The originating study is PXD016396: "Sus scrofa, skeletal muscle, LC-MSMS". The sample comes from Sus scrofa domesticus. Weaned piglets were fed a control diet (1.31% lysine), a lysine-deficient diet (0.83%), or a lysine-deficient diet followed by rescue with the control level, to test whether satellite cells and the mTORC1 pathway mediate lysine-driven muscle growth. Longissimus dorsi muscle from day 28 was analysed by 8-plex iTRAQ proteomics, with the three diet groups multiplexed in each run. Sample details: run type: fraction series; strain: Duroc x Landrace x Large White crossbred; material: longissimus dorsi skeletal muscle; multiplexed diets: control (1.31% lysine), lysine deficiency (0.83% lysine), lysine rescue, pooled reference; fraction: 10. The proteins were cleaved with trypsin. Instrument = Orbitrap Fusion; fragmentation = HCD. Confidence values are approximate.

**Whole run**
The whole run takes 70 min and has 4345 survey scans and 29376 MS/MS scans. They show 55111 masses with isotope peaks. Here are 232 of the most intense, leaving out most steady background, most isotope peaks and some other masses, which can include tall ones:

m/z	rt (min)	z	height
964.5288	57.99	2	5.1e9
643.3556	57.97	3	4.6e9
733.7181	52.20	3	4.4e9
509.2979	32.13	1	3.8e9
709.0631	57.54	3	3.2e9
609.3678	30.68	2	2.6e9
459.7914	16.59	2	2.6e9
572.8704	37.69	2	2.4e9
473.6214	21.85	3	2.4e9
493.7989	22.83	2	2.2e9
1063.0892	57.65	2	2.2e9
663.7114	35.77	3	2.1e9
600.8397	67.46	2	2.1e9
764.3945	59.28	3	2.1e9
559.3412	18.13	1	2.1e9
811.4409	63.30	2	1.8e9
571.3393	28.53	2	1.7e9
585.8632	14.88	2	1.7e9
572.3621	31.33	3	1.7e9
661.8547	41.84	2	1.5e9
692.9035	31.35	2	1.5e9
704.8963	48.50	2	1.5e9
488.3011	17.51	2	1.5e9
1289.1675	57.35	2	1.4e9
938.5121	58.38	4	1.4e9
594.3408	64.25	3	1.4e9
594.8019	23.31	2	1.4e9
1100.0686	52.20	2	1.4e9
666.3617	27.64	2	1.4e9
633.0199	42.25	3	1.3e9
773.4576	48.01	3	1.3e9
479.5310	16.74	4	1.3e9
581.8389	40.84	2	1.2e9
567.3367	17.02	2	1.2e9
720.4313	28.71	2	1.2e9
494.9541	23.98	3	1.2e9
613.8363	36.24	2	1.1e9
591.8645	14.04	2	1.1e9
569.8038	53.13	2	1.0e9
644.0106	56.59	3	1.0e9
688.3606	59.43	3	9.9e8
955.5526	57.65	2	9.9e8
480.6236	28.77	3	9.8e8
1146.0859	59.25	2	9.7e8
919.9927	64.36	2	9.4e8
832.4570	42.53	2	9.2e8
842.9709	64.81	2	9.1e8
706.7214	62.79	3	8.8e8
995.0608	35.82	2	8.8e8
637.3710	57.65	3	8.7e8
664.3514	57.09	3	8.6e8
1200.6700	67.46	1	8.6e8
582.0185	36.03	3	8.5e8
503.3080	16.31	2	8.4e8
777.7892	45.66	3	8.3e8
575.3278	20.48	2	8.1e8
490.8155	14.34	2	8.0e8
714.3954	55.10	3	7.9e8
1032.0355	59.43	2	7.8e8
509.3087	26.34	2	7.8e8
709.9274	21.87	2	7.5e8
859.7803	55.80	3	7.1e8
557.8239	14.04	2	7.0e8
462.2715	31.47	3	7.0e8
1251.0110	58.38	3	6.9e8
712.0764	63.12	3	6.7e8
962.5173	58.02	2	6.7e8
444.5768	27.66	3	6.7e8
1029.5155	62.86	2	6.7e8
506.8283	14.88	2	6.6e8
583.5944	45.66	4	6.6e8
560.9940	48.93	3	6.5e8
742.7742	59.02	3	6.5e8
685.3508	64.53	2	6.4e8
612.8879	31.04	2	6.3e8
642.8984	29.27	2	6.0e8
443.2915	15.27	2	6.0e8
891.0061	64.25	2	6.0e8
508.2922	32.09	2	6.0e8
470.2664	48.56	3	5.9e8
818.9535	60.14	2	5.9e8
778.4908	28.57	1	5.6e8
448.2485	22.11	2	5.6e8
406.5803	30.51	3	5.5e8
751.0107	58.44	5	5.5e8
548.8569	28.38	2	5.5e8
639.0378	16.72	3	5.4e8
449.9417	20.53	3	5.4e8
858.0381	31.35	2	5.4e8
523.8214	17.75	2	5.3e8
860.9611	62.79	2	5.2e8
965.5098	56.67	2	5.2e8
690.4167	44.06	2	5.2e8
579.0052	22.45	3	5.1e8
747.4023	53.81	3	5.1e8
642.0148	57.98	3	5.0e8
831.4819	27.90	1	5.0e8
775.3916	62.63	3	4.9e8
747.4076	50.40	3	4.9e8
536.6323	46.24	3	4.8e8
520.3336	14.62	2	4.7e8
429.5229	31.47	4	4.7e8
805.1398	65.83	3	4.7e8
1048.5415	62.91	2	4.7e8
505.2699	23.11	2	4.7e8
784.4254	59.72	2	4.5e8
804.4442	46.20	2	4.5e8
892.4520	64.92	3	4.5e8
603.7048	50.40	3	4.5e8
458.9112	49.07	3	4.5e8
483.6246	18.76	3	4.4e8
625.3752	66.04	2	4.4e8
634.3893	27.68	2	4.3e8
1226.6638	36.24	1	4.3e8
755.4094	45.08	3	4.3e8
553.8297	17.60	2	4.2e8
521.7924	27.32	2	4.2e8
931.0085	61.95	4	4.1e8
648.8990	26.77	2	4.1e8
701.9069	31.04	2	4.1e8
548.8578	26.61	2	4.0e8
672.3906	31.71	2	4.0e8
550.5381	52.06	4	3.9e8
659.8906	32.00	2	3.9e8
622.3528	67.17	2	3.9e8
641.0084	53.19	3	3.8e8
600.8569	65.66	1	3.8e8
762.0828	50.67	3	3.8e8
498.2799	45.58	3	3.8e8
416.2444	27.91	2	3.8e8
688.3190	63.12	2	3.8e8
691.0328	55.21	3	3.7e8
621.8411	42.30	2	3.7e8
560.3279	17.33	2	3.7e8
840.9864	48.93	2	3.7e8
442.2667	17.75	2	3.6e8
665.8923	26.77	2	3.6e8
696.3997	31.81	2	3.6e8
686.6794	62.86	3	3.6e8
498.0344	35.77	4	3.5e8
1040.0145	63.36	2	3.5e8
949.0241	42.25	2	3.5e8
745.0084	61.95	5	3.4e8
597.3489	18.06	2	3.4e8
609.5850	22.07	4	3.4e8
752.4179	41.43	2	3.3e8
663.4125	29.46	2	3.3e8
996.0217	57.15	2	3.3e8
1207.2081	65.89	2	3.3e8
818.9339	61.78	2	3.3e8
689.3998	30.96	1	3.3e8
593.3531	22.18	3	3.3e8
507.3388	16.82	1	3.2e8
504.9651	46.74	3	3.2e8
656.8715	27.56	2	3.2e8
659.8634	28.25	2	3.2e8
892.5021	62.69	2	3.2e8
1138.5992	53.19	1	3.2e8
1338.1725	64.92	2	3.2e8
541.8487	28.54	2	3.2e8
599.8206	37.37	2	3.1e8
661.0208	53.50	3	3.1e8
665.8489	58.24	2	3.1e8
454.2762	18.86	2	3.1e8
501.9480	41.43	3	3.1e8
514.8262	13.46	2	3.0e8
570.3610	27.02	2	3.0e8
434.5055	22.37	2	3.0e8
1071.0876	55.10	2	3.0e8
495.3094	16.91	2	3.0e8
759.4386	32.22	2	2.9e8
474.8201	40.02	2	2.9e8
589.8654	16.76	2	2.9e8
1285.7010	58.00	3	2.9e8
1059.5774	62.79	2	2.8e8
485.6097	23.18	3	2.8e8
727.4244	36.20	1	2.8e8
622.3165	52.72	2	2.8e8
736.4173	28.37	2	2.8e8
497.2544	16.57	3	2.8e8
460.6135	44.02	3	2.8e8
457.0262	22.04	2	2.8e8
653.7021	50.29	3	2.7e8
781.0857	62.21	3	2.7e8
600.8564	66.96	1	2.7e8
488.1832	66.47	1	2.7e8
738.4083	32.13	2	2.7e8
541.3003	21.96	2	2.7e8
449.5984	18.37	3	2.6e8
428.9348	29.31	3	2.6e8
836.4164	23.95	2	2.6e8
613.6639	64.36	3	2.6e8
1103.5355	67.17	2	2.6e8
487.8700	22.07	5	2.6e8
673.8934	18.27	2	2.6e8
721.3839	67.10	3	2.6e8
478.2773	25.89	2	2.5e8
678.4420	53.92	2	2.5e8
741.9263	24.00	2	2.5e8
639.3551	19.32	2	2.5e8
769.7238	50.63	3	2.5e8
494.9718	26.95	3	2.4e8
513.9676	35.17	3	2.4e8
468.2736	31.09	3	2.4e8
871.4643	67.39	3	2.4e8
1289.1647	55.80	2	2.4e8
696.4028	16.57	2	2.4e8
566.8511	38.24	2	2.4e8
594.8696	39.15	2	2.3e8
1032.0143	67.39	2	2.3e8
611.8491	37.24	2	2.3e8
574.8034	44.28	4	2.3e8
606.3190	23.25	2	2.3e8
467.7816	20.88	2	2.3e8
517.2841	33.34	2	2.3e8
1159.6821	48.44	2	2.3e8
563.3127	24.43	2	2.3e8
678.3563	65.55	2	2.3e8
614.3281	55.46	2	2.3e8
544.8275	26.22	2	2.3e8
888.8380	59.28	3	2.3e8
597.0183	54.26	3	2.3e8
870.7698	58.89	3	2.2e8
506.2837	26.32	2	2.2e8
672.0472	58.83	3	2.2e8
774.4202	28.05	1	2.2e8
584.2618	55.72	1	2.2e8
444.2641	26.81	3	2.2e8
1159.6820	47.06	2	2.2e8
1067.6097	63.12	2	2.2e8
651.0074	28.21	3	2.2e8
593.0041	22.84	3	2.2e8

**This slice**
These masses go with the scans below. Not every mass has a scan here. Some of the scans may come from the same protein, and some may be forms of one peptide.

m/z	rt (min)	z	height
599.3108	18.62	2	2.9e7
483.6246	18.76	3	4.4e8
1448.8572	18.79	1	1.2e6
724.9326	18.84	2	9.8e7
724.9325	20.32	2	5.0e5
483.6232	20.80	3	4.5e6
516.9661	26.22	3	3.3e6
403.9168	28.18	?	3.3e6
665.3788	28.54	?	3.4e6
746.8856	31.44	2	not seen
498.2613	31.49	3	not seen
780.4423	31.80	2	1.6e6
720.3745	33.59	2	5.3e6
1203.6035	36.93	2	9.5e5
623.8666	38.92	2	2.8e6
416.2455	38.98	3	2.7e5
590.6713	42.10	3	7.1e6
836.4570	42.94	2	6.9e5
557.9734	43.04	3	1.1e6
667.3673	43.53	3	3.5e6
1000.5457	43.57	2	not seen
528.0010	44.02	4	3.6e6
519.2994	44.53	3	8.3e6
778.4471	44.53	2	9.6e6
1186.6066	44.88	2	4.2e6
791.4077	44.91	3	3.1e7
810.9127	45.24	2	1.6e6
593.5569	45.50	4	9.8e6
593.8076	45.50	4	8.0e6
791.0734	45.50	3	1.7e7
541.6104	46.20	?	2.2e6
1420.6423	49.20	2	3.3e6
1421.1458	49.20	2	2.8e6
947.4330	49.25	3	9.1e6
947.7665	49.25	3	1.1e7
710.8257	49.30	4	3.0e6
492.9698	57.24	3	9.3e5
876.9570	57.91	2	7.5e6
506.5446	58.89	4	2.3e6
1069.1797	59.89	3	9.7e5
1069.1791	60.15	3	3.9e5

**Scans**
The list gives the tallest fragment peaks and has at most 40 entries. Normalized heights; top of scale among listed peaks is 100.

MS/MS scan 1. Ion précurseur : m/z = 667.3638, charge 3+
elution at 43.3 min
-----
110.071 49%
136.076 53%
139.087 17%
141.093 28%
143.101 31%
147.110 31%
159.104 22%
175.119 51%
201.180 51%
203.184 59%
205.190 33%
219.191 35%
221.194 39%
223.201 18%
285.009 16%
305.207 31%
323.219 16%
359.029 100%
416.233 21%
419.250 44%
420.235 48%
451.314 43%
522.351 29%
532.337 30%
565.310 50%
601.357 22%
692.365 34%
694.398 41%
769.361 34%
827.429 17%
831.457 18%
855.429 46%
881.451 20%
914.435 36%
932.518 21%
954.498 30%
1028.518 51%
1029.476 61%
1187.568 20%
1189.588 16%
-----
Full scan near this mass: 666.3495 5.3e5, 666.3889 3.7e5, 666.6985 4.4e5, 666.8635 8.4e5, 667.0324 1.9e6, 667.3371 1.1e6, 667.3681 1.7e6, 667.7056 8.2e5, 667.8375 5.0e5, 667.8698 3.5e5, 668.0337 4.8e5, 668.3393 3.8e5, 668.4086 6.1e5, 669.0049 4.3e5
Leading candidate: [+304.2054]-NIC[+57.0215]YVITHGDAK[+304.2054] picked at isotope +1
Assignment confidence: 99%
Source protein: HUMMLC2B (HUMMLC2B, A1XQT5)
Identified fragments: 110.071 -> immonium H | 136.076 -> immonium Y | 416.233 -> y5++ | 419.250 -> b1 | 451.314 -> y1 | 522.351 -> y2 | 532.337 -> b2 | 692.365 -> b3 | 694.398 -> y4 | 827.429 -> a4 | 831.457 -> y5 | 855.429 -> b4 | 954.498 -> b5

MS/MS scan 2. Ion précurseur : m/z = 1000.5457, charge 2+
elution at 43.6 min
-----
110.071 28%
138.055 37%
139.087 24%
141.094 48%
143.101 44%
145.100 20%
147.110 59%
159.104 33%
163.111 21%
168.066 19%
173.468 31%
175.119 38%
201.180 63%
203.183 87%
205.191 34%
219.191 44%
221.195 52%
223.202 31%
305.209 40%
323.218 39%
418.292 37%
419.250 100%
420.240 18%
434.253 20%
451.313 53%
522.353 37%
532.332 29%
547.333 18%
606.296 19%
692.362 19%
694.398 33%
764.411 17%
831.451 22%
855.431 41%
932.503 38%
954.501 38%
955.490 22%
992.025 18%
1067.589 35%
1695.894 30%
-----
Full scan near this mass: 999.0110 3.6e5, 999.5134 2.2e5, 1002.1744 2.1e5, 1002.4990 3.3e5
Leading candidate: [+304.2054]-NIC[+57.0215]YVITHGDAK[+304.2054] picked at isotope +1
Assignment confidence: 99%
Source protein: HUMMLC2B (HUMMLC2B, A1XQT5)
Identified fragments: 110.071 -> immonium H | 305.209 -> intact tag | 419.250 -> b1 | 451.313 -> y1 | 522.353 -> y2 | 532.332 -> b2 | 692.362 -> b3 | 694.398 -> y4 | 831.451 -> y5 | 855.431 -> b4 | 932.503 -> y6 | 954.501 -> b5 | 1067.589 -> b6

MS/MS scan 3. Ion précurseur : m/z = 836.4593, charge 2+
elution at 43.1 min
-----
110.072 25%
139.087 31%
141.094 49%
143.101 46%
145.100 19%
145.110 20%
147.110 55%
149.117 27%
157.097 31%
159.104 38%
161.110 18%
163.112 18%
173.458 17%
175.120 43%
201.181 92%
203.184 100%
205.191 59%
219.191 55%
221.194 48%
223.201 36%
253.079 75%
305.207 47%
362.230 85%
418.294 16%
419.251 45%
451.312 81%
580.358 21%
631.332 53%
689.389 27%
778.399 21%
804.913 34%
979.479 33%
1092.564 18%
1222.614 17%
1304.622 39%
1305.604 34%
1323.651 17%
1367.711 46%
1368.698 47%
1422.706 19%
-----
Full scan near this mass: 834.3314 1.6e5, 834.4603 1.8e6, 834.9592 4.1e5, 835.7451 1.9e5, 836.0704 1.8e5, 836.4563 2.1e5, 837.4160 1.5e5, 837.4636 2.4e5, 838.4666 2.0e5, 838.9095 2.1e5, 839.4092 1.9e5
Leading candidate: [+304.2054]-GGPDFSNLEK[+304.2054]
Assignment confidence: 99%
Source protein: NudC domain-containing protein 2 (NUDCD2, A0A8D0LZM7)
Identified fragments: 362.230 -> b1 | 419.251 -> b2 | 451.312 -> y1 | 580.358 -> y2 | 631.332 -> b4 | 778.399 -> b5 | 979.479 -> b7 | 1092.564 -> b8

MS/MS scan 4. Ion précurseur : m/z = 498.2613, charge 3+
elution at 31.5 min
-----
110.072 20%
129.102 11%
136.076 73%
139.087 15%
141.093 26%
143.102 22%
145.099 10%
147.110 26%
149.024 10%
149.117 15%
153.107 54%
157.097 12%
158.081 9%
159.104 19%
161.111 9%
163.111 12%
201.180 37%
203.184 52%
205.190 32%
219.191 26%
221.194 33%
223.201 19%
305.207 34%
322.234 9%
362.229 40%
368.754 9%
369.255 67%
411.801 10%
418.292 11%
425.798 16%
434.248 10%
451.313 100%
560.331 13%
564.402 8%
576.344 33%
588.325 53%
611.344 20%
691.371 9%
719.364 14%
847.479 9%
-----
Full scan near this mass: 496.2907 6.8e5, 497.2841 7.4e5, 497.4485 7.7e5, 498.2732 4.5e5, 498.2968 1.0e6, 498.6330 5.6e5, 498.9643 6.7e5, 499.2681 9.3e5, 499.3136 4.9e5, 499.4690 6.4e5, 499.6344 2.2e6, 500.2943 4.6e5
Leading candidate: [+304.2054]-GPEMYC[+57.0215]K[+304.2054]
Assignment confidence: 98%
Source protein: Laminin subunit alpha-2 (A0A8D1EP26)
Identified fragments: 136.076 -> immonium Y | 305.207 -> intact tag | 362.229 -> b1 | 451.313 -> y1 | 560.331 -> a3 | 588.325 -> b3 | 611.344 -> y2 | 691.371 -> a4 | 719.364 -> b4

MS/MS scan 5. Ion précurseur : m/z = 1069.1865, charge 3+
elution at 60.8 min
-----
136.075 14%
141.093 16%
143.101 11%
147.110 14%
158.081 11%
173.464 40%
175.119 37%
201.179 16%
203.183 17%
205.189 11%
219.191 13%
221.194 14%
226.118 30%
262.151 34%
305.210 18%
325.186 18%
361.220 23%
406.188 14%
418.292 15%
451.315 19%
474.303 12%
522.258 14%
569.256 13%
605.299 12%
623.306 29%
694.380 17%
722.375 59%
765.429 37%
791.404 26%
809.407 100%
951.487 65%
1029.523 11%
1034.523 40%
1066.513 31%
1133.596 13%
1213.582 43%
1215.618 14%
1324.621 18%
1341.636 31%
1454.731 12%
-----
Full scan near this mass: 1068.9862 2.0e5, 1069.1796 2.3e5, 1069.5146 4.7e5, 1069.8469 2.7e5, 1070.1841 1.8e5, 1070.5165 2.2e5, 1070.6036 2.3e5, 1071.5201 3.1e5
Leading candidate: [+304.2054]-GC[+57.0215]TVSPQVEDSEGTIQFDGEGYALVSR
Assignment confidence: 90%
Source protein: Laminin subunit alpha-2 (A0A8D1EP26)
Identified fragments: 136.075 -> immonium Y | 175.119 -> y1 | 226.118 -> int. PQ | 262.151 -> y2 | 305.210 -> intact tag | 325.186 -> int. PQV | 361.220 -> y3 | 474.303 -> y4 | 522.258 -> b2 | 569.256 -> int. PQVED | 605.299 -> b3-H2O | 623.306 -> b3 | 694.380 -> a4 | 722.375 -> b4 | 765.429 -> y7 | 791.404 -> b5-H2O | 809.407 -> b5 | 951.487 -> y9 | 1034.523 -> b7 | 1066.513 -> y10 | 1133.596 -> b8 | 1213.582 -> y11 | 1324.621 -> y12-NH3 | 1341.636 -> y12 | 1454.731 -> y13

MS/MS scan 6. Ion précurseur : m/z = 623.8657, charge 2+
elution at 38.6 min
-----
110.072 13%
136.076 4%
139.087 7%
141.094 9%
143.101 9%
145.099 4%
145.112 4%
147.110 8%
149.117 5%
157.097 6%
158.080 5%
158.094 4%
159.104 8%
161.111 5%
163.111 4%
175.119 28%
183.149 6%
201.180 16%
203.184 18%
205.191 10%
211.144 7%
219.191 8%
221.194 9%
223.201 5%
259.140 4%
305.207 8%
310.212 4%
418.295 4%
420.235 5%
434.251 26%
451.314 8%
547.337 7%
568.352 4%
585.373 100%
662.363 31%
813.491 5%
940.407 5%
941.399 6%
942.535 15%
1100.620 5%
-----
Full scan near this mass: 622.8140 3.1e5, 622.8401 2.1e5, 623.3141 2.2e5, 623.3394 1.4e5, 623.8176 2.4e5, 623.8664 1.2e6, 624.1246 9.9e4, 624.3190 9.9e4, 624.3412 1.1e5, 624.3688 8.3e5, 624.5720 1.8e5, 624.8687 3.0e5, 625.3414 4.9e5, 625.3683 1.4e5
Leading candidate: [+304.2054]-EIDPIVTR
Assignment confidence: 90%
Source protein: Laminin subunit alpha-2 (A0A8D1EP26)
Identified fragments: 158.094 -> y1-NH3 | 175.119 -> y1 | 183.149 -> int. PI-CO | 211.144 -> int. PI | 259.140 -> y2-NH3 | 310.212 -> int. PIV | 434.251 -> b1 | 547.337 -> b2 | 568.352 -> y5-NH3 | 585.373 -> y5 | 662.363 -> b3 | 813.491 -> y7

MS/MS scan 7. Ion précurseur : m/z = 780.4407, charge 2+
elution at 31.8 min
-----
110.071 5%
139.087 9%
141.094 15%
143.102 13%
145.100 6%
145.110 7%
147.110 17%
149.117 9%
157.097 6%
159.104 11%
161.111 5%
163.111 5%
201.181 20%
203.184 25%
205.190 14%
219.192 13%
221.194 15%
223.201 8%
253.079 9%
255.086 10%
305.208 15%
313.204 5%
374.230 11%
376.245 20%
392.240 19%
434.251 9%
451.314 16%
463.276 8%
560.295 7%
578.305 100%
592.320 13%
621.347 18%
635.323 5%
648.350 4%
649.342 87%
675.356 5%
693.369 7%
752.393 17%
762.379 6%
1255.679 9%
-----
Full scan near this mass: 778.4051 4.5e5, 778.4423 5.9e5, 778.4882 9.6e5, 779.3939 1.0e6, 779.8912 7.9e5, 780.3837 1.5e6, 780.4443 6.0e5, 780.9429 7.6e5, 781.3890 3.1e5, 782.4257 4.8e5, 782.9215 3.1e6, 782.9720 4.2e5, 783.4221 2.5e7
Leading candidate: [+304.2054]-EGSGPITYK[+304.2054]
Assignment confidence: 95%
Source protein: Platelet endothelial cell adhesion molecule (PECAM1, Q95242)
Identified fragments: 434.251 -> b1 | 451.314 -> y1 | 463.276 -> a2 | 560.295 -> b3-H2O | 578.305 -> b3 | 635.323 -> b4

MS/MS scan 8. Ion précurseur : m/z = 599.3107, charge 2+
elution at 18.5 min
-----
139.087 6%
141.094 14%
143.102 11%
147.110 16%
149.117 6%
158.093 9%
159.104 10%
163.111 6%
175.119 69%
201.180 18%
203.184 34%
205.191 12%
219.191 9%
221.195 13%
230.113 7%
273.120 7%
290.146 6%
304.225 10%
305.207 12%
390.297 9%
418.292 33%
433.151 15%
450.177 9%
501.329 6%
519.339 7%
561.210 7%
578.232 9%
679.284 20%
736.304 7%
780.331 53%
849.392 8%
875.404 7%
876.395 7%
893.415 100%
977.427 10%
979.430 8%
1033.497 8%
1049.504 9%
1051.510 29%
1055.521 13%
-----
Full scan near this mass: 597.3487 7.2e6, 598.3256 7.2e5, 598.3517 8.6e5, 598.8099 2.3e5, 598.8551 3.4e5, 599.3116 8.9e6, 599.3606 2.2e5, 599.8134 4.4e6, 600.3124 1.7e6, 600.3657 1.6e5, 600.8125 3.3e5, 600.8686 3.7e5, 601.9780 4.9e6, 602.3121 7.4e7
Leading candidate: [+304.2054]-LTTQC[+57.0215]DR
Assignment confidence: 99%
Source protein: HUMMLC2B (HUMMLC2B, A1XQT5)
Identified fragments: 158.093 -> y1-NH3 | 175.119 -> y1 | 273.120 -> y2-NH3 | 290.146 -> y2 | 433.151 -> y3-NH3 | 450.177 -> y3 | 501.329 -> b2-H2O | 561.210 -> y4-NH3 | 578.232 -> y4 | 679.284 -> y5 | 780.331 -> y6

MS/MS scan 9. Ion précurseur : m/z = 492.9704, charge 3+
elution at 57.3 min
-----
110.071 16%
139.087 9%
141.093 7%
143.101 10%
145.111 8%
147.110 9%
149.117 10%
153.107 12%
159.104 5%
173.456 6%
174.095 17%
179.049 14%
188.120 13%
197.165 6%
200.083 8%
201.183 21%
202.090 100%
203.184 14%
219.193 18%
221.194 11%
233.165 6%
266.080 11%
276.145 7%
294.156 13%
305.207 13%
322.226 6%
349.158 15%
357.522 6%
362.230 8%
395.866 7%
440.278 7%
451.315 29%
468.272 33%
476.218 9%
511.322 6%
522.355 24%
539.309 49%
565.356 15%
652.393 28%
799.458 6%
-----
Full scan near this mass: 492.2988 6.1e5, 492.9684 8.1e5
Leading candidate: [+304.2054]-YAIFLNK[+304.2054]
Assignment confidence: 99%
Source protein: Laminin subunit alpha-2 (A0A8D1EP26)
Identified fragments: 440.278 -> a1 | 451.315 -> y1 | 468.272 -> b1 | 539.309 -> b2 | 565.356 -> y2 | 652.393 -> b3 | 799.458 -> b4

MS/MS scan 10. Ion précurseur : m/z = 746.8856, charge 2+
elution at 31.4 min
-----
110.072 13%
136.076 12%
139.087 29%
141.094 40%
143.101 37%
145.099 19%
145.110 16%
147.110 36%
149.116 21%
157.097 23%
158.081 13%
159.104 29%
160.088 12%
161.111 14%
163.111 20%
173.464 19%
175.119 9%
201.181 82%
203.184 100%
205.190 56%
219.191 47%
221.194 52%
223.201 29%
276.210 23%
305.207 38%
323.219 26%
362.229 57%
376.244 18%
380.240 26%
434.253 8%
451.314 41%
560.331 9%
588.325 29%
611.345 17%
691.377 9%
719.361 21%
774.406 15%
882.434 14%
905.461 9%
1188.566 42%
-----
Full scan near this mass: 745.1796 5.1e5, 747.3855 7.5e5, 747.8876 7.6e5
Same neutral mass as scan 4, at another charge and at about the same time. Shared peaks include scan 4's b1, b3, b4, y1 and y2.
Leading candidate: [+304.2054]-GPEMYC[+57.0215]K[+304.2054]
Assignment confidence: 99%
Source protein: Laminin subunit alpha-2 (A0A8D1EP26)
Identified fragments: 136.076 -> immonium Y | 362.229 -> b1 | 451.314 -> y1 | 560.331 -> a3 | 588.325 -> b3 | 611.345 -> y2 | 719.361 -> b4 | 774.406 -> y3 | 882.434 -> b5 | 905.461 -> y4

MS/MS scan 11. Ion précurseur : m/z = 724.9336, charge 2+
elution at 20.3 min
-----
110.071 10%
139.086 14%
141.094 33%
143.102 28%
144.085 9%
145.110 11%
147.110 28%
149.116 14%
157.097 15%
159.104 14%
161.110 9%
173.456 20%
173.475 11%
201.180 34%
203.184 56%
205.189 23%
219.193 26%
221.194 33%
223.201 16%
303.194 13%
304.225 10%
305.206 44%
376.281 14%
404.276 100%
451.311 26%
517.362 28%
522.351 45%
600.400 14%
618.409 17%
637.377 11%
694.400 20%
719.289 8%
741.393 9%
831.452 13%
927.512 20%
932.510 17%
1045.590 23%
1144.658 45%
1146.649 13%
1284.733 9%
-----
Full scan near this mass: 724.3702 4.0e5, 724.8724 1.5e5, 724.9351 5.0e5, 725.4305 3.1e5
Leading candidate: [+304.2054]-VITHGDAK[+304.2054]
Assignment confidence: 99%
Source protein: HUMMLC2B (HUMMLC2B, A1XQT5)
Identified fragments: 110.071 -> immonium H | 376.281 -> a1 | 404.276 -> b1 | 451.311 -> y1 | 517.362 -> b2 | 522.351 -> y2 | 600.400 -> b3-H2O | 618.409 -> b3 | 637.377 -> y3 | 694.400 -> y4 | 831.452 -> y5 | 927.512 -> b6 | 932.510 -> y6 | 1045.590 -> y7

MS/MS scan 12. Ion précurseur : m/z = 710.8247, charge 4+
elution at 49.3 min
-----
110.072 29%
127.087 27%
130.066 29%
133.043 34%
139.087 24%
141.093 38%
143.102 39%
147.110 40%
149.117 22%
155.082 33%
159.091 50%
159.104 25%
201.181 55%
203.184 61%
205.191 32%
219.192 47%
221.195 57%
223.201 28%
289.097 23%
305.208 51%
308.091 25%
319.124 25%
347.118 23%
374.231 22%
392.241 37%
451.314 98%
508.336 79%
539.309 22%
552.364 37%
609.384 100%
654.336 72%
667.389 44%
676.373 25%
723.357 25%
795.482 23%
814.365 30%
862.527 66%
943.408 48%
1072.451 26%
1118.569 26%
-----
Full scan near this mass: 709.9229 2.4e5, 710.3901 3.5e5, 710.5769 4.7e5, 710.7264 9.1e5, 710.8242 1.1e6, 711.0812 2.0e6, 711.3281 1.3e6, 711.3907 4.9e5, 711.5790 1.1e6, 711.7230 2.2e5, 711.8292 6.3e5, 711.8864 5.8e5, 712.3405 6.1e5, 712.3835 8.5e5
Leading candidate: [+304.2054]-SFDC[+57.0215]EESGQC[+57.0215]WC[+57.0215]QPGVTGK[+304.2054]
Assignment confidence: 99%
Source protein: Laminin subunit alpha-2 (A0A8D1EP26)
Identified fragments: 127.087 -> int. PG-CO | 133.043 -> immonium C(cam) | 155.082 -> int. PG | 159.091 -> immonium W | 289.097 -> int. QC[+57.0215] | 305.208 -> intact tag | 347.118 -> int. C[+57.0215]W | 374.231 -> y5-H2O++ | 392.241 -> b1 | 451.314 -> y1 | 508.336 -> y2 | 539.309 -> b2 | 609.384 -> y3 | 654.336 -> b3 | 814.365 -> b4 | 862.527 -> y6 | 943.408 -> b5 | 1072.451 -> b6

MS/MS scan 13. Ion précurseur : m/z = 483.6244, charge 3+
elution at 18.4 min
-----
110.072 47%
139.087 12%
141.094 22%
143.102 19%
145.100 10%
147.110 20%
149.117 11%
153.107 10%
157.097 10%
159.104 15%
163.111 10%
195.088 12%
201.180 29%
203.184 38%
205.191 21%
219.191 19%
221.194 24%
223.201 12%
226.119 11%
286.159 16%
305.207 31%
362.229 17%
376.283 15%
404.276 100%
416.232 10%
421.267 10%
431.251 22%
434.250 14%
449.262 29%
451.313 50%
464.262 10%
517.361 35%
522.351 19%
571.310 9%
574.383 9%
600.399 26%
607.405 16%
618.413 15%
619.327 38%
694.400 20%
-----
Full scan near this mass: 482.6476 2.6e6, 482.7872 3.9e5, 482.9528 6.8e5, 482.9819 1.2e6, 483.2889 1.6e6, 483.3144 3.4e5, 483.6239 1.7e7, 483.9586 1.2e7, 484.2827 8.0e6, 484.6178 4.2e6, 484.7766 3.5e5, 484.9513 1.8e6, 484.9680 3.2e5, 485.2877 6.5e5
The same neutral mass as scan 11, in a different charge state, but 2 min earlier. Recurring here: scan 11's b1, b2, b3, y1, y2 and y4.
Leading candidate: [+304.2054]-VITHGDAK[+304.2054]
Assignment confidence: 99%
Source protein: HUMMLC2B (HUMMLC2B, A1XQT5)
Identified fragments: 110.072 -> immonium H | 195.088 -> int. HG | 376.283 -> a1 | 404.276 -> b1 | 416.232 -> y5++ | 451.313 -> y1 | 464.262 -> b6++ | 517.361 -> b2 | 522.351 -> y2 | 600.399 -> b3-H2O | 618.413 -> b3 | 694.400 -> y4

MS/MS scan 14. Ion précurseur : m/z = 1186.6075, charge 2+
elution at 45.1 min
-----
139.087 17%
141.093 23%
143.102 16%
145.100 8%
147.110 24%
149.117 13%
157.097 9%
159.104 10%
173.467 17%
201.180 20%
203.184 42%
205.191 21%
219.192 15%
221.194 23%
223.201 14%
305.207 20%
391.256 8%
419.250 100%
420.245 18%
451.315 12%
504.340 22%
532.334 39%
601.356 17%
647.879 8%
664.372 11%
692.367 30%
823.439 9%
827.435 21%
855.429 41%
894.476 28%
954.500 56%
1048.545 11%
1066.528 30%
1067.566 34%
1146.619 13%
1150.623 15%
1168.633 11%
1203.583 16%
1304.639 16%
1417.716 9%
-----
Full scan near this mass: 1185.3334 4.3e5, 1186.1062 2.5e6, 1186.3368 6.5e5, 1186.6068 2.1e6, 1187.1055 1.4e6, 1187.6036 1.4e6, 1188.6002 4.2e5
Leading candidate: [+304.2054]-NIC[+57.0215]YVITHGDAK[+304.2054]DQE picked at isotope +1
Assignment confidence: 99%
Source protein: HUMMLC2B (HUMMLC2B, A1XQT5)
Identified fragments: 391.256 -> a1 | 419.250 -> b1 | 504.340 -> a2 | 532.334 -> b2 | 664.372 -> a3 | 692.367 -> b3 | 823.439 -> y4 | 827.435 -> a4 | 855.429 -> b4 | 894.476 -> y5 | 954.500 -> b5 | 1048.545 -> b13++ | 1066.528 -> y7 | 1067.566 -> b6 | 1150.623 -> b7-H2O | 1168.633 -> b7 | 1203.583 -> y8 | 1304.639 -> y9 | 1417.716 -> y10

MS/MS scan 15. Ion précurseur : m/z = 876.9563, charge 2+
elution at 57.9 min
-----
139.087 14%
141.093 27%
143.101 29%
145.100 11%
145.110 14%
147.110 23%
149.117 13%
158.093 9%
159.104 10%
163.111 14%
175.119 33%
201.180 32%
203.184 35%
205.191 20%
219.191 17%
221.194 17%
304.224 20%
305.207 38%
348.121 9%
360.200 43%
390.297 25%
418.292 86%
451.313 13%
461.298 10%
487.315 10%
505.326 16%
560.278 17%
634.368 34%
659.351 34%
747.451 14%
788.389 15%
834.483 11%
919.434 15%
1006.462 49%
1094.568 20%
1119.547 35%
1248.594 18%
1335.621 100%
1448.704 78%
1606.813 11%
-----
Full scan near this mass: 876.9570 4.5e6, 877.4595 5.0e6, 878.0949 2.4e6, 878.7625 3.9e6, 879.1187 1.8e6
Leading candidate: [+304.2054]-ISEISMEVAEQGR
Assignment confidence: 99%
Source protein: Laminin subunit alpha-2 (A0A8D1EP26)
Identified fragments: 158.093 -> y1-NH3 | 175.119 -> y1 | 348.121 -> int. SME | 360.200 -> y3 | 390.297 -> a1 | 418.292 -> b1 | 487.315 -> b2-H2O | 505.326 -> b2 | 560.278 -> y5 | 634.368 -> b3 | 659.351 -> y6 | 747.451 -> b4 | 788.389 -> y7 | 834.483 -> b5 | 919.434 -> y8 | 1006.462 -> y9 | 1094.568 -> b7 | 1119.547 -> y10 | 1248.594 -> y11 | 1335.621 -> y12

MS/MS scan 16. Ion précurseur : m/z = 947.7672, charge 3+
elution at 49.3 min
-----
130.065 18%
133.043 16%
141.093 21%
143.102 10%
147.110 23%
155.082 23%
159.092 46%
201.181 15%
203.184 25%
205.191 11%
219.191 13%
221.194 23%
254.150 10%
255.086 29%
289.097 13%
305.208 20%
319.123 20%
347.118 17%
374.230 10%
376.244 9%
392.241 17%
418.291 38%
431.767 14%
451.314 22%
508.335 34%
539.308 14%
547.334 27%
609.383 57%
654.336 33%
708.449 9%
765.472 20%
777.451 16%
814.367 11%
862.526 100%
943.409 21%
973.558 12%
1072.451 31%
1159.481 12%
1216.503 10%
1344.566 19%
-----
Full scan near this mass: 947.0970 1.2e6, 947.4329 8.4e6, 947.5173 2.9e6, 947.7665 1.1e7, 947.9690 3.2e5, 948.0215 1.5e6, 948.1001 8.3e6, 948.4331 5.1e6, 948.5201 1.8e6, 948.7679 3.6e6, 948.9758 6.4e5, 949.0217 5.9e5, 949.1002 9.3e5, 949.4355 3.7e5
Leading candidate: [+304.2054]-SFDC[+57.0215]EESGQC[+57.0215]WC[+57.0215]QPGVTGK[+304.2054] picked at isotope +1
Assignment confidence: 98%
Source protein: Laminin subunit alpha-2 (A0A8D1EP26)
Identified fragments: 133.043 -> immonium C(cam) | 155.082 -> int. PG | 159.092 -> immonium W | 254.150 -> int. PGV | 289.097 -> int. QC[+57.0215] | 319.123 -> int. C[+57.0215]W-CO | 347.118 -> int. C[+57.0215]W | 374.230 -> y5-H2O++ | 392.241 -> b1 | 431.767 -> y6++ | 451.314 -> y1 | 508.335 -> y2 | 539.308 -> b2 | 609.383 -> y3 | 654.336 -> b3 | 708.449 -> y4 | 765.472 -> y5 | 814.367 -> b4 | 862.526 -> y6 | 943.409 -> b5 | 973.558 -> y7-NH3 | 1072.451 -> b6 | 1159.481 -> b7 | 1216.503 -> b8 | 1344.566 -> b9

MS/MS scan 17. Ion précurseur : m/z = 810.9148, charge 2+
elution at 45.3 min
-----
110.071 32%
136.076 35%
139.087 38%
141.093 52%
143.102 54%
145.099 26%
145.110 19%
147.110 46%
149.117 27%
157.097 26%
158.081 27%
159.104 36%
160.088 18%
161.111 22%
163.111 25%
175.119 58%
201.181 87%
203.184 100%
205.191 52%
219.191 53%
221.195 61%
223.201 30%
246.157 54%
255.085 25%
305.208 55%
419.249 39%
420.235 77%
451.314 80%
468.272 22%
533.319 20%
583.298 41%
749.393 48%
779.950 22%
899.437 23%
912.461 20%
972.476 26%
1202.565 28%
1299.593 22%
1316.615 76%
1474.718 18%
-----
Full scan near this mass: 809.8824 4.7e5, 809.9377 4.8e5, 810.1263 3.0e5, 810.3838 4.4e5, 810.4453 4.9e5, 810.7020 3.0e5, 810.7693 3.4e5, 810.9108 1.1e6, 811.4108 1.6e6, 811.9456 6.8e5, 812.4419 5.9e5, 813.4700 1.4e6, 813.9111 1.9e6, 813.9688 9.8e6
Leading candidate: [+304.2054]-NTESYFISEAR
Assignment confidence: 99%
Source protein: Platelet endothelial cell adhesion molecule (PECAM1, Q95242)
Identified fragments: 136.076 -> immonium Y | 175.119 -> y1 | 246.157 -> y2 | 419.249 -> b1 | 899.437 -> b5 | 972.476 -> y8 | 1202.565 -> y10

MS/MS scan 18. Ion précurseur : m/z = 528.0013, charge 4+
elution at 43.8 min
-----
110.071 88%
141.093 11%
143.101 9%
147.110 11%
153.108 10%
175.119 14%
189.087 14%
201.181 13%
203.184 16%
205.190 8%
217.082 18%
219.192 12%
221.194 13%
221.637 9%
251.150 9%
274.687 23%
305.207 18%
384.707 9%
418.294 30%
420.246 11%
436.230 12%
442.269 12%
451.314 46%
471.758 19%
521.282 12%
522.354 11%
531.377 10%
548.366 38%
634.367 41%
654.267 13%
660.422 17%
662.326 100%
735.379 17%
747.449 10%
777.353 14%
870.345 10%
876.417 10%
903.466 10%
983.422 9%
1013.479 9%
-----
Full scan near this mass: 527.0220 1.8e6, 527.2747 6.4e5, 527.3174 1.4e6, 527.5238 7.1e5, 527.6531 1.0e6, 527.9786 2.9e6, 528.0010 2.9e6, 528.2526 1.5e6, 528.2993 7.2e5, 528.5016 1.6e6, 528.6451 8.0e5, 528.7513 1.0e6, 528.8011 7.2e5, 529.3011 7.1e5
Leading candidate: not identified

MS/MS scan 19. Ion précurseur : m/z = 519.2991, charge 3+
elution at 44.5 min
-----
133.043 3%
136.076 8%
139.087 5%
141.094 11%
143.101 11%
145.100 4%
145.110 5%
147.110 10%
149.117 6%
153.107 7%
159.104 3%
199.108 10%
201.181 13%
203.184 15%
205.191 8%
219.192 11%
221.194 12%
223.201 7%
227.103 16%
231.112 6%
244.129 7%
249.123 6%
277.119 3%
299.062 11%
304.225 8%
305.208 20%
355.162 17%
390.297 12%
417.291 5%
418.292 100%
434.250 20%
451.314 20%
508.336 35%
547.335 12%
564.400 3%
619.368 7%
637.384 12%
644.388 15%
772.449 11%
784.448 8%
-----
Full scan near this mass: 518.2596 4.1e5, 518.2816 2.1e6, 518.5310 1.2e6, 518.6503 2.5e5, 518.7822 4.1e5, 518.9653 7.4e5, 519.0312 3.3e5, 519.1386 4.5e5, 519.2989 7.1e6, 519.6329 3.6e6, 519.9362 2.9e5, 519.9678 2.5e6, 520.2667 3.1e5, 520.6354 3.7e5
Leading candidate: [+304.2054]-LPEQFEGK[+304.2054]
Assignment confidence: 99%
Source protein: Laminin subunit alpha-2 (A0A8D1EP26)
Identified fragments: 199.108 -> int. PE-CO | 227.103 -> int. PE | 249.123 -> int. FE-CO | 277.119 -> int. FE | 355.162 -> int. PEQ | 390.297 -> a1 | 418.292 -> b1 | 451.314 -> y1 | 508.336 -> y2 | 619.368 -> y3-H2O | 637.384 -> y3 | 644.388 -> b3 | 772.449 -> b4 | 784.448 -> y4

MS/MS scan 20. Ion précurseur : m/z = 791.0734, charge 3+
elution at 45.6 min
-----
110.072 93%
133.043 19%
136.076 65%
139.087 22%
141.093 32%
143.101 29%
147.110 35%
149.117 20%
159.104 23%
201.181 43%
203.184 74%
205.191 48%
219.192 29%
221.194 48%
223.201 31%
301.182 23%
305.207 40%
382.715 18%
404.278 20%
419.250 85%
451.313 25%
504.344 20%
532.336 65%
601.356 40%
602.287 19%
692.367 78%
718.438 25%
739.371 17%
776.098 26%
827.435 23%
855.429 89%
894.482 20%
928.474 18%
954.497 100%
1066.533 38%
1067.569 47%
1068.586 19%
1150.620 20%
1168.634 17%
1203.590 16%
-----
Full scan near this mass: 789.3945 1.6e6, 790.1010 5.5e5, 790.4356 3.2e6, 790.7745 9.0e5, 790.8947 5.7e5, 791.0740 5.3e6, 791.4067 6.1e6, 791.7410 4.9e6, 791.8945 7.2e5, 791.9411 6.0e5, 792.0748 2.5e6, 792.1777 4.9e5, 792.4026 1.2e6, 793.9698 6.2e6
Leading candidate: [+304.2054]-NIC[+57.0215]YVITHGDAK[+304.2054]DQE
Assignment confidence: 99%
Source protein: HUMMLC2B (HUMMLC2B, A1XQT5)
Identified fragments: 110.072 -> immonium H | 133.043 -> immonium C(cam) | 136.076 -> immonium Y | 419.250 -> b1 | 504.344 -> a2 | 532.336 -> b2 | 602.287 -> y8++ | 692.367 -> b3 | 739.371 -> b10++ | 827.435 -> a4 | 855.429 -> b4 | 894.482 -> y5 | 954.497 -> b5 | 1066.533 -> y7 | 1067.569 -> b6 | 1150.620 -> b7-H2O | 1168.634 -> b7 | 1203.590 -> y8

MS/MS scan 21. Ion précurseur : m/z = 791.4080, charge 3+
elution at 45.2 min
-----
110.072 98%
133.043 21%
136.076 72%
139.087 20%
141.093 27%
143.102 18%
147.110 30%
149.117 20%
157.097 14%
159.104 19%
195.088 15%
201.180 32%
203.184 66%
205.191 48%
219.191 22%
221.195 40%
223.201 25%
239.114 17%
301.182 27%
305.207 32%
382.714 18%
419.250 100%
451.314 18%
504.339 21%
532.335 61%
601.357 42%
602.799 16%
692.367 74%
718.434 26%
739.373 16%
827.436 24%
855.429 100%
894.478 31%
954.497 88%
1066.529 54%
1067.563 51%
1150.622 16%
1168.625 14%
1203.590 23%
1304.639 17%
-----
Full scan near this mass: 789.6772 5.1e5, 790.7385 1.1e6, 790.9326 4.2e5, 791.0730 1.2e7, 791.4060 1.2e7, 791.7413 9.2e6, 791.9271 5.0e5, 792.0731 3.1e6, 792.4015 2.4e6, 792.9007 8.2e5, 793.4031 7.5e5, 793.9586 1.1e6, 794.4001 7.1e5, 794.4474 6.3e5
Leading candidate: [+304.2054]-NIC[+57.0215]YVITHGDAK[+304.2054]DQE picked at isotope +1
Assignment confidence: 99%
Source protein: HUMMLC2B (HUMMLC2B, A1XQT5)
Identified fragments: 110.072 -> immonium H | 133.043 -> immonium C(cam) | 136.076 -> immonium Y | 195.088 -> int. HG | 239.114 -> int. TH | 419.250 -> b1 | 504.339 -> a2 | 532.335 -> b2 | 692.367 -> b3 | 739.373 -> b10++ | 827.436 -> a4 | 855.429 -> b4 | 894.478 -> y5 | 954.497 -> b5 | 1066.529 -> y7 | 1150.622 -> b7-H2O | 1168.625 -> b7 | 1203.590 -> y8 | 1304.639 -> y9

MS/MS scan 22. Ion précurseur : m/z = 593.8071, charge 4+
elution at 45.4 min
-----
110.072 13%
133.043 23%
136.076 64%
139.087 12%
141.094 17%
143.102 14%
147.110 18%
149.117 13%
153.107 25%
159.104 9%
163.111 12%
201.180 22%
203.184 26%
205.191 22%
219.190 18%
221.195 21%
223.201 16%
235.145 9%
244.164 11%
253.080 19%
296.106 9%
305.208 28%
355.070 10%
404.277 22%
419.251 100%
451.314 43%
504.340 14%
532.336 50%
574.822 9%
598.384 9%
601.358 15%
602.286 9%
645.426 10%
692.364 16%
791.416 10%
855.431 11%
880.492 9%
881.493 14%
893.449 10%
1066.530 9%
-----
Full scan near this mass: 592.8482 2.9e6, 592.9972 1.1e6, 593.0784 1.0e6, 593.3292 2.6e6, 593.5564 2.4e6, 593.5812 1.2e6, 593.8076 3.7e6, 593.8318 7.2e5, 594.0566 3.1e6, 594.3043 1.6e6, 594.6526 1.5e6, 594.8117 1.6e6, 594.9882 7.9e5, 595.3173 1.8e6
Leading candidate: [+304.2054]-NIC[+57.0215]YVITHGDAK[+304.2054]DQE picked at isotope +1
Assignment confidence: 75%
Source protein: HUMMLC2B (HUMMLC2B, A1XQT5), if the peptide is right
Identified fragments: 110.072 -> immonium H | 133.043 -> immonium C(cam) | 136.076 -> immonium Y | 305.208 -> intact tag | 419.251 -> b1 | 504.340 -> a2 | 532.336 -> b2 | 602.286 -> y8++ | 692.364 -> b3 | 855.431 -> b4 | 1066.530 -> y7

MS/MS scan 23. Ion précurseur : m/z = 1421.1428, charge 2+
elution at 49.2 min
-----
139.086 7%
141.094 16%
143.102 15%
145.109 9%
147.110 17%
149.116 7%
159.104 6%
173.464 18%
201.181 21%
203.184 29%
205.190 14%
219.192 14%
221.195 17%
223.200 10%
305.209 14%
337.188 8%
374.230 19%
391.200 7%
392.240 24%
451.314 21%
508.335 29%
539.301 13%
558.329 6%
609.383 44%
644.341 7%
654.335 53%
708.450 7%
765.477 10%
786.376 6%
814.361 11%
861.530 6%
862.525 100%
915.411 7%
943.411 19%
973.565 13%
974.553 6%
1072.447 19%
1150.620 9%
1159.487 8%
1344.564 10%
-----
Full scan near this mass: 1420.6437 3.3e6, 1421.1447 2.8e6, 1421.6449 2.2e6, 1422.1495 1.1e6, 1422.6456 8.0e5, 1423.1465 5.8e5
Leading candidate: [+304.2054]-SFDC[+57.0215]EESGQC[+57.0215]WC[+57.0215]QPGVTGK[+304.2054] picked at isotope +1
Assignment confidence: 99%
Source protein: Laminin subunit alpha-2 (A0A8D1EP26)
Identified fragments: 305.209 -> intact tag | 392.240 -> b1 | 451.314 -> y1 | 508.335 -> y2 | 539.301 -> b2 | 609.383 -> y3 | 654.335 -> b3 | 708.450 -> y4 | 765.477 -> y5 | 814.361 -> b4 | 862.525 -> y6 | 915.411 -> a5 | 943.411 -> b5 | 973.565 -> y7-NH3 | 1072.447 -> b6 | 1150.620 -> y8 | 1159.487 -> b7 | 1344.564 -> b9

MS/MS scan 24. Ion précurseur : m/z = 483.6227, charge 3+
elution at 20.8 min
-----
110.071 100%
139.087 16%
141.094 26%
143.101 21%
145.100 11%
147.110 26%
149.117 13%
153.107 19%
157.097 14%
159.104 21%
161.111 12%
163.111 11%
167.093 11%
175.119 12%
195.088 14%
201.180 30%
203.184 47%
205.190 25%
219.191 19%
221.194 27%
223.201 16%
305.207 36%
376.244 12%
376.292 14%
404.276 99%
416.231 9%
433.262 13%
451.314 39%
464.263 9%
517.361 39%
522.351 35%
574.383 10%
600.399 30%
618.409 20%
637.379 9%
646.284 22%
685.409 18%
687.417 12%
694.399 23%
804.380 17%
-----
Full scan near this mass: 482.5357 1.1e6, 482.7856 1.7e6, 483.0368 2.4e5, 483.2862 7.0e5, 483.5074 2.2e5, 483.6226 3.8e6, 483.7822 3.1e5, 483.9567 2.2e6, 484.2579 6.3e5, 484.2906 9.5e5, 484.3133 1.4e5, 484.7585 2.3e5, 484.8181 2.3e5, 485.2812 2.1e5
Same precursor as scan 13, but 2 min later. Recurring here: scan 13's b1, b2, b3, b6++, y1, y2, y4 and y5++.
Leading candidate: [+304.2054]-VITHGDAK[+304.2054]
Assignment confidence: 99%
Source protein: HUMMLC2B (HUMMLC2B, A1XQT5)
Identified fragments: 110.071 -> immonium H | 195.088 -> int. HG | 305.207 -> intact tag | 404.276 -> b1 | 416.231 -> y5++ | 451.314 -> y1 | 464.263 -> b6++ | 517.361 -> b2 | 522.351 -> y2 | 600.399 -> b3-H2O | 618.409 -> b3 | 637.379 -> y3 | 694.399 -> y4

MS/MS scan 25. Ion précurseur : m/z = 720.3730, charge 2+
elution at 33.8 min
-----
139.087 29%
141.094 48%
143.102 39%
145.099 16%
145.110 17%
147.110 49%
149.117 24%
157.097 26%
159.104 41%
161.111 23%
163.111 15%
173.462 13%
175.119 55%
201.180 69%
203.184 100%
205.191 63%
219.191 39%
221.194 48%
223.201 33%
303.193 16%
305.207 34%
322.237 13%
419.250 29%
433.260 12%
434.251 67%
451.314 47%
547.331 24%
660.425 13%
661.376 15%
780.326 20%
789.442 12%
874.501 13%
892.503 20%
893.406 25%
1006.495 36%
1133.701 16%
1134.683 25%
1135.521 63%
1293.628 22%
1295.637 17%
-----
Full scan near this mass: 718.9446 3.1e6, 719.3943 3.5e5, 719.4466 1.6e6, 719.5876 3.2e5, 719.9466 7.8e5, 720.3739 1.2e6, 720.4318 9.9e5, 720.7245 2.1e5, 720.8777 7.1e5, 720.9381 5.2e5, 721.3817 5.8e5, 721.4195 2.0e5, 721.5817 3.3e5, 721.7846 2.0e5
Leading candidate: [+304.2054]-ELLTTQC[+57.0215]DR
Assignment confidence: 98%
Source protein: HUMMLC2B (HUMMLC2B, A1XQT5)
Identified fragments: 175.119 -> y1 | 434.251 -> b1 | 547.331 -> b2 | 660.425 -> b3 | 780.326 -> y6 | 893.406 -> y7 | 1006.495 -> y8

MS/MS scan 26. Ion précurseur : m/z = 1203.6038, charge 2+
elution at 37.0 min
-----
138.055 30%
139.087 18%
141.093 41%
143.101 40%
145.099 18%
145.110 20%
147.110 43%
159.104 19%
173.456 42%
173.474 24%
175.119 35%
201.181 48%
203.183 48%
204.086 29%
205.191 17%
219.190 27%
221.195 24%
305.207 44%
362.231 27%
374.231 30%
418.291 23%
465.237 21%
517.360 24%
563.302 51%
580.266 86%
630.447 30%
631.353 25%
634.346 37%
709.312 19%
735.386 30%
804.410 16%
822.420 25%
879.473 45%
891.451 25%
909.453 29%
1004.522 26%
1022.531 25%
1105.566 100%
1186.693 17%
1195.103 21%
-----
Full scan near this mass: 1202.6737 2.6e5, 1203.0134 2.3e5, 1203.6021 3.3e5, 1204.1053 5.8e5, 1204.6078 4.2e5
Leading candidate: [+304.2054]-C[+57.0215]DEC[+57.0215]K[+304.2054]PETFGLQSAR
Assignment confidence: 85%
Source protein: Laminin subunit alpha-2 (A0A8D1EP26)
Identified fragments: 175.119 -> y1 | 465.237 -> b1 | 580.266 -> b2 | 631.353 -> y6 | 709.312 -> b3 | 879.473 -> y8 | 1105.566 -> y10 | 1195.103 -> precursor-NH3++

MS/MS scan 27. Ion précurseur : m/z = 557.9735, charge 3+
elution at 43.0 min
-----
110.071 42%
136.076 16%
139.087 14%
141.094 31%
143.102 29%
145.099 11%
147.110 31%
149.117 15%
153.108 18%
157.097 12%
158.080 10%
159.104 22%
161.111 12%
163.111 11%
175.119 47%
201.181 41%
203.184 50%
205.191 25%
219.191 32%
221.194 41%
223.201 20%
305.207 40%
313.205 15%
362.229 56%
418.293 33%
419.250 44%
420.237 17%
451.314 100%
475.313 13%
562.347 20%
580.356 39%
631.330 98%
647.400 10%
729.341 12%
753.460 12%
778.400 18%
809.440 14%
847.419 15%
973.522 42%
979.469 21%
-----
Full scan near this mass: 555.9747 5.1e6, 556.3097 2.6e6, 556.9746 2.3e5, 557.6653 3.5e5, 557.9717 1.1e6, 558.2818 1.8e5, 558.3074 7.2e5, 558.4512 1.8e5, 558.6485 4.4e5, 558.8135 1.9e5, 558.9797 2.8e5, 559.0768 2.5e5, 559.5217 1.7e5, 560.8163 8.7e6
The same neutral mass as scan 3, at another charge and at about the same time. The peaks in common include scan 3's b1, b2, b4, b5, b7, y1 and y2.
Leading candidate: [+304.2054]-GGPDFSNLEK[+304.2054]
Assignment confidence: 99%
Source protein: NudC domain-containing protein 2 (NUDCD2, A0A8D0LZM7)
Identified fragments: 305.207 -> intact tag | 362.229 -> b1 | 419.250 -> b2 | 451.314 -> y1 | 562.347 -> y2-H2O | 580.356 -> y2 | 631.330 -> b4 | 778.400 -> b5 | 847.419 -> b6-H2O | 979.469 -> b7

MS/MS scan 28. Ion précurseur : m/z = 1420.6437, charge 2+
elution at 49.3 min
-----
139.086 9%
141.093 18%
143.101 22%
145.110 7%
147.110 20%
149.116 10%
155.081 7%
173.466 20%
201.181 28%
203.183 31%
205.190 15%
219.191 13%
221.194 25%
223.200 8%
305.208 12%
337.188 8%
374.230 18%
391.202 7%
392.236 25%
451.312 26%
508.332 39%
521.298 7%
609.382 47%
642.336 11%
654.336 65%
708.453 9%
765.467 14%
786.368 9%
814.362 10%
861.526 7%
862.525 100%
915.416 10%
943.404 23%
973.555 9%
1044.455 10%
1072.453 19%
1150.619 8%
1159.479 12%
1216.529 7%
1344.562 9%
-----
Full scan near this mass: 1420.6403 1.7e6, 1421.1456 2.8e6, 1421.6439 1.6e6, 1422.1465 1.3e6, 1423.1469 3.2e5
The same neutral mass as scan 12, in a different charge state and at about the same time. Shared peaks include that scan's b3, b4, b5, b6, y1, y2, y3 and y6.
Leading candidate: [+304.2054]-SFDC[+57.0215]EESGQC[+57.0215]WC[+57.0215]QPGVTGK[+304.2054]
Assignment confidence: 99%
Source protein: Laminin subunit alpha-2 (A0A8D1EP26)
Identified fragments: 155.081 -> int. PG | 305.208 -> intact tag | 392.236 -> b1 | 451.312 -> y1 | 508.332 -> y2 | 521.298 -> b2-H2O | 609.382 -> y3 | 654.336 -> b3 | 708.453 -> y4 | 765.467 -> y5 | 786.368 -> a4 | 814.362 -> b4 | 862.525 -> y6 | 915.416 -> a5 | 943.404 -> b5 | 973.555 -> y7-NH3 | 1044.455 -> a6 | 1072.453 -> b6 | 1150.619 -> y8 | 1159.479 -> b7 | 1216.529 -> b8 | 1344.562 -> b9

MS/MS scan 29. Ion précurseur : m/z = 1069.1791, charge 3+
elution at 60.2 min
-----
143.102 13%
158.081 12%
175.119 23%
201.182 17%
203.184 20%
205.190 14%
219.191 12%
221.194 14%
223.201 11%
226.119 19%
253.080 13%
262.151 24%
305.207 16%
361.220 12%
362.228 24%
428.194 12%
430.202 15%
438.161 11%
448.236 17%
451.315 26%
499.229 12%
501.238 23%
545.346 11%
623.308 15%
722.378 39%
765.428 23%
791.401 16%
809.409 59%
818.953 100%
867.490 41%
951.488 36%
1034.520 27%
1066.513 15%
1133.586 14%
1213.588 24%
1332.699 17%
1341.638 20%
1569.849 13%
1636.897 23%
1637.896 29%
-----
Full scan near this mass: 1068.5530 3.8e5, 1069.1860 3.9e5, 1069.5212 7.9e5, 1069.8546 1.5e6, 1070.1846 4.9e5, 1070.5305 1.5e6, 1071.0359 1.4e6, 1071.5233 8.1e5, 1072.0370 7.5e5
The same precursor as scan 5. The peaks in common include that scan's y1, y2, y3, y7, y9, y10, y11 and y12.
Leading candidate: [+304.2054]-GC[+57.0215]TVSPQVEDSEGTIQFDGEGYALVSR
Assignment confidence: 99%
Source protein: Laminin subunit alpha-2 (A0A8D1EP26)
Identified fragments: 175.119 -> y1 | 226.119 -> int. PQ | 262.151 -> y2 | 361.220 -> y3 | 362.228 -> b1 | 545.346 -> y5 | 623.308 -> b3 | 722.378 -> b4 | 765.428 -> y7 | 791.401 -> b5-H2O | 809.409 -> b5 | 951.488 -> y9 | 1034.520 -> b7 | 1066.513 -> y10 | 1133.586 -> b8 | 1213.588 -> y11 | 1341.638 -> y12

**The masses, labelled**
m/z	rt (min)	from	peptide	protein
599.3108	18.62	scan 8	[+304.2054]-LTTQC[+57.0215]DR	HUMMLC2B
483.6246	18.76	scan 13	[+304.2054]-VITHGDAK[+304.2054]	HUMMLC2B
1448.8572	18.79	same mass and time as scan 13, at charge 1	[+304.2054]-VITHGDAK[+304.2054]	HUMMLC2B
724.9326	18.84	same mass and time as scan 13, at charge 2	[+304.2054]-VITHGDAK[+304.2054]	HUMMLC2B
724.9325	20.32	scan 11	[+304.2054]-VITHGDAK[+304.2054]	HUMMLC2B
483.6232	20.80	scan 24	[+304.2054]-VITHGDAK[+304.2054]	HUMMLC2B
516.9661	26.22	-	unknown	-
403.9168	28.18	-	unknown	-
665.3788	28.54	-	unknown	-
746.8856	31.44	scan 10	[+304.2054]-GPEMYC[+57.0215]K[+304.2054]	Laminin subunit alpha-2 (A0A8D1EP26)
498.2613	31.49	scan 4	[+304.2054]-GPEMYC[+57.0215]K[+304.2054]	Laminin subunit alpha-2 (A0A8D1EP26)
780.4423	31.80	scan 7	[+304.2054]-EGSGPITYK[+304.2054]	PECAM1
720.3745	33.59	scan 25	[+304.2054]-ELLTTQC[+57.0215]DR	HUMMLC2B
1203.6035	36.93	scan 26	[+304.2054]-C[+57.0215]DEC[+57.0215]K[+304.2054]PETFGLQSAR	Laminin subunit alpha-2 (A0A8D1EP26)
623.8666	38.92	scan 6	[+304.2054]-EIDPIVTR	Laminin subunit alpha-2 (A0A8D1EP26)
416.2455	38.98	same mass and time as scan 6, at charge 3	[+304.2054]-EIDPIVTR	Laminin subunit alpha-2 (A0A8D1EP26)
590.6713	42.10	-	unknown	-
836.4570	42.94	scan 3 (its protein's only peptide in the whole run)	[+304.2054]-GGPDFSNLEK[+304.2054]	NUDCD2 (rests on one peptide)
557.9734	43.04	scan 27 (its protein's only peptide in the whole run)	[+304.2054]-GGPDFSNLEK[+304.2054]	NUDCD2 (rests on one peptide)
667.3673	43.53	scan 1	[+304.2054]-NIC[+57.0215]YVITHGDAK[+304.2054] picked at isotope +1	HUMMLC2B
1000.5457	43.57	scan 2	[+304.2054]-NIC[+57.0215]YVITHGDAK[+304.2054] picked at isotope +1	HUMMLC2B
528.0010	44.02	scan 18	unknown	-
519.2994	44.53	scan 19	[+304.2054]-LPEQFEGK[+304.2054]	Laminin subunit alpha-2 (A0A8D1EP26)
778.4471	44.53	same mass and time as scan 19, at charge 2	[+304.2054]-LPEQFEGK[+304.2054]	Laminin subunit alpha-2 (A0A8D1EP26)
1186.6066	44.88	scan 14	[+304.2054]-NIC[+57.0215]YVITHGDAK[+304.2054]DQE picked at isotope +1	HUMMLC2B
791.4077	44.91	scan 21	[+304.2054]-NIC[+57.0215]YVITHGDAK[+304.2054]DQE picked at isotope +1	HUMMLC2B
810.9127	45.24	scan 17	[+304.2054]-NTESYFISEAR	PECAM1
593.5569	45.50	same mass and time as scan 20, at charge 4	[+304.2054]-NIC[+57.0215]YVITHGDAK[+304.2054]DQE	HUMMLC2B
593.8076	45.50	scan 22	[+304.2054]-NIC[+57.0215]YVITHGDAK[+304.2054]DQE picked at isotope +1 (uncertain)	HUMMLC2B, if the peptide is right
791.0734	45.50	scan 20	[+304.2054]-NIC[+57.0215]YVITHGDAK[+304.2054]DQE	HUMMLC2B
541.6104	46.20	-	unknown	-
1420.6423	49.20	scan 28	[+304.2054]-SFDC[+57.0215]EESGQC[+57.0215]WC[+57.0215]QPGVTGK[+304.2054]	Laminin subunit alpha-2 (A0A8D1EP26)
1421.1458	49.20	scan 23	[+304.2054]-SFDC[+57.0215]EESGQC[+57.0215]WC[+57.0215]QPGVTGK[+304.2054] picked at isotope +1	Laminin subunit alpha-2 (A0A8D1EP26)
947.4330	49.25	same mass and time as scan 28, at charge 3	[+304.2054]-SFDC[+57.0215]EESGQC[+57.0215]WC[+57.0215]QPGVTGK[+304.2054]	Laminin subunit alpha-2 (A0A8D1EP26)
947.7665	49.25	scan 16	[+304.2054]-SFDC[+57.0215]EESGQC[+57.0215]WC[+57.0215]QPGVTGK[+304.2054] picked at isotope +1	Laminin subunit alpha-2 (A0A8D1EP26)
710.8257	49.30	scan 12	[+304.2054]-SFDC[+57.0215]EESGQC[+57.0215]WC[+57.0215]QPGVTGK[+304.2054]	Laminin subunit alpha-2 (A0A8D1EP26)
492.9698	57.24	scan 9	[+304.2054]-YAIFLNK[+304.2054]	Laminin subunit alpha-2 (A0A8D1EP26)
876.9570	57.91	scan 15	[+304.2054]-ISEISMEVAEQGR	Laminin subunit alpha-2 (A0A8D1EP26)
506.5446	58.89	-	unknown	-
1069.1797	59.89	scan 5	[+304.2054]-GC[+57.0215]TVSPQVEDSEGTIQFDGEGYALVSR	Laminin subunit alpha-2 (A0A8D1EP26)
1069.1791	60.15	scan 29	[+304.2054]-GC[+57.0215]TVSPQVEDSEGTIQFDGEGYALVSR	Laminin subunit alpha-2 (A0A8D1EP26)

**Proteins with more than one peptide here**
- Scans 1, 2, 8, 11, 13, 14, 20, 21, 24 and 25: 5 peptides of HUMMLC2B (HUMMLC2B, A1XQT5). These scans cover residues 122-130 and 155-169 of its 169 residues. Scan 22 may belong here too.
- Scans 4, 5, 6, 9, 10, 12, 15, 16, 19, 23, 26, 28 and 29: 8 peptides of Laminin subunit alpha-2 (A0A8D1EP26). These scans cover residues 66-72, 269-276, 953-967, 981-999, 1242-1249, 1359-1371, 2332-2358 and 2591-2597 of its 3128 residues.
- Scans 7 and 17: 2 peptides of Platelet endothelial cell adhesion molecule (PECAM1, Q95242). These scans cover residues 90-100 and 528-536 of its 740 residues.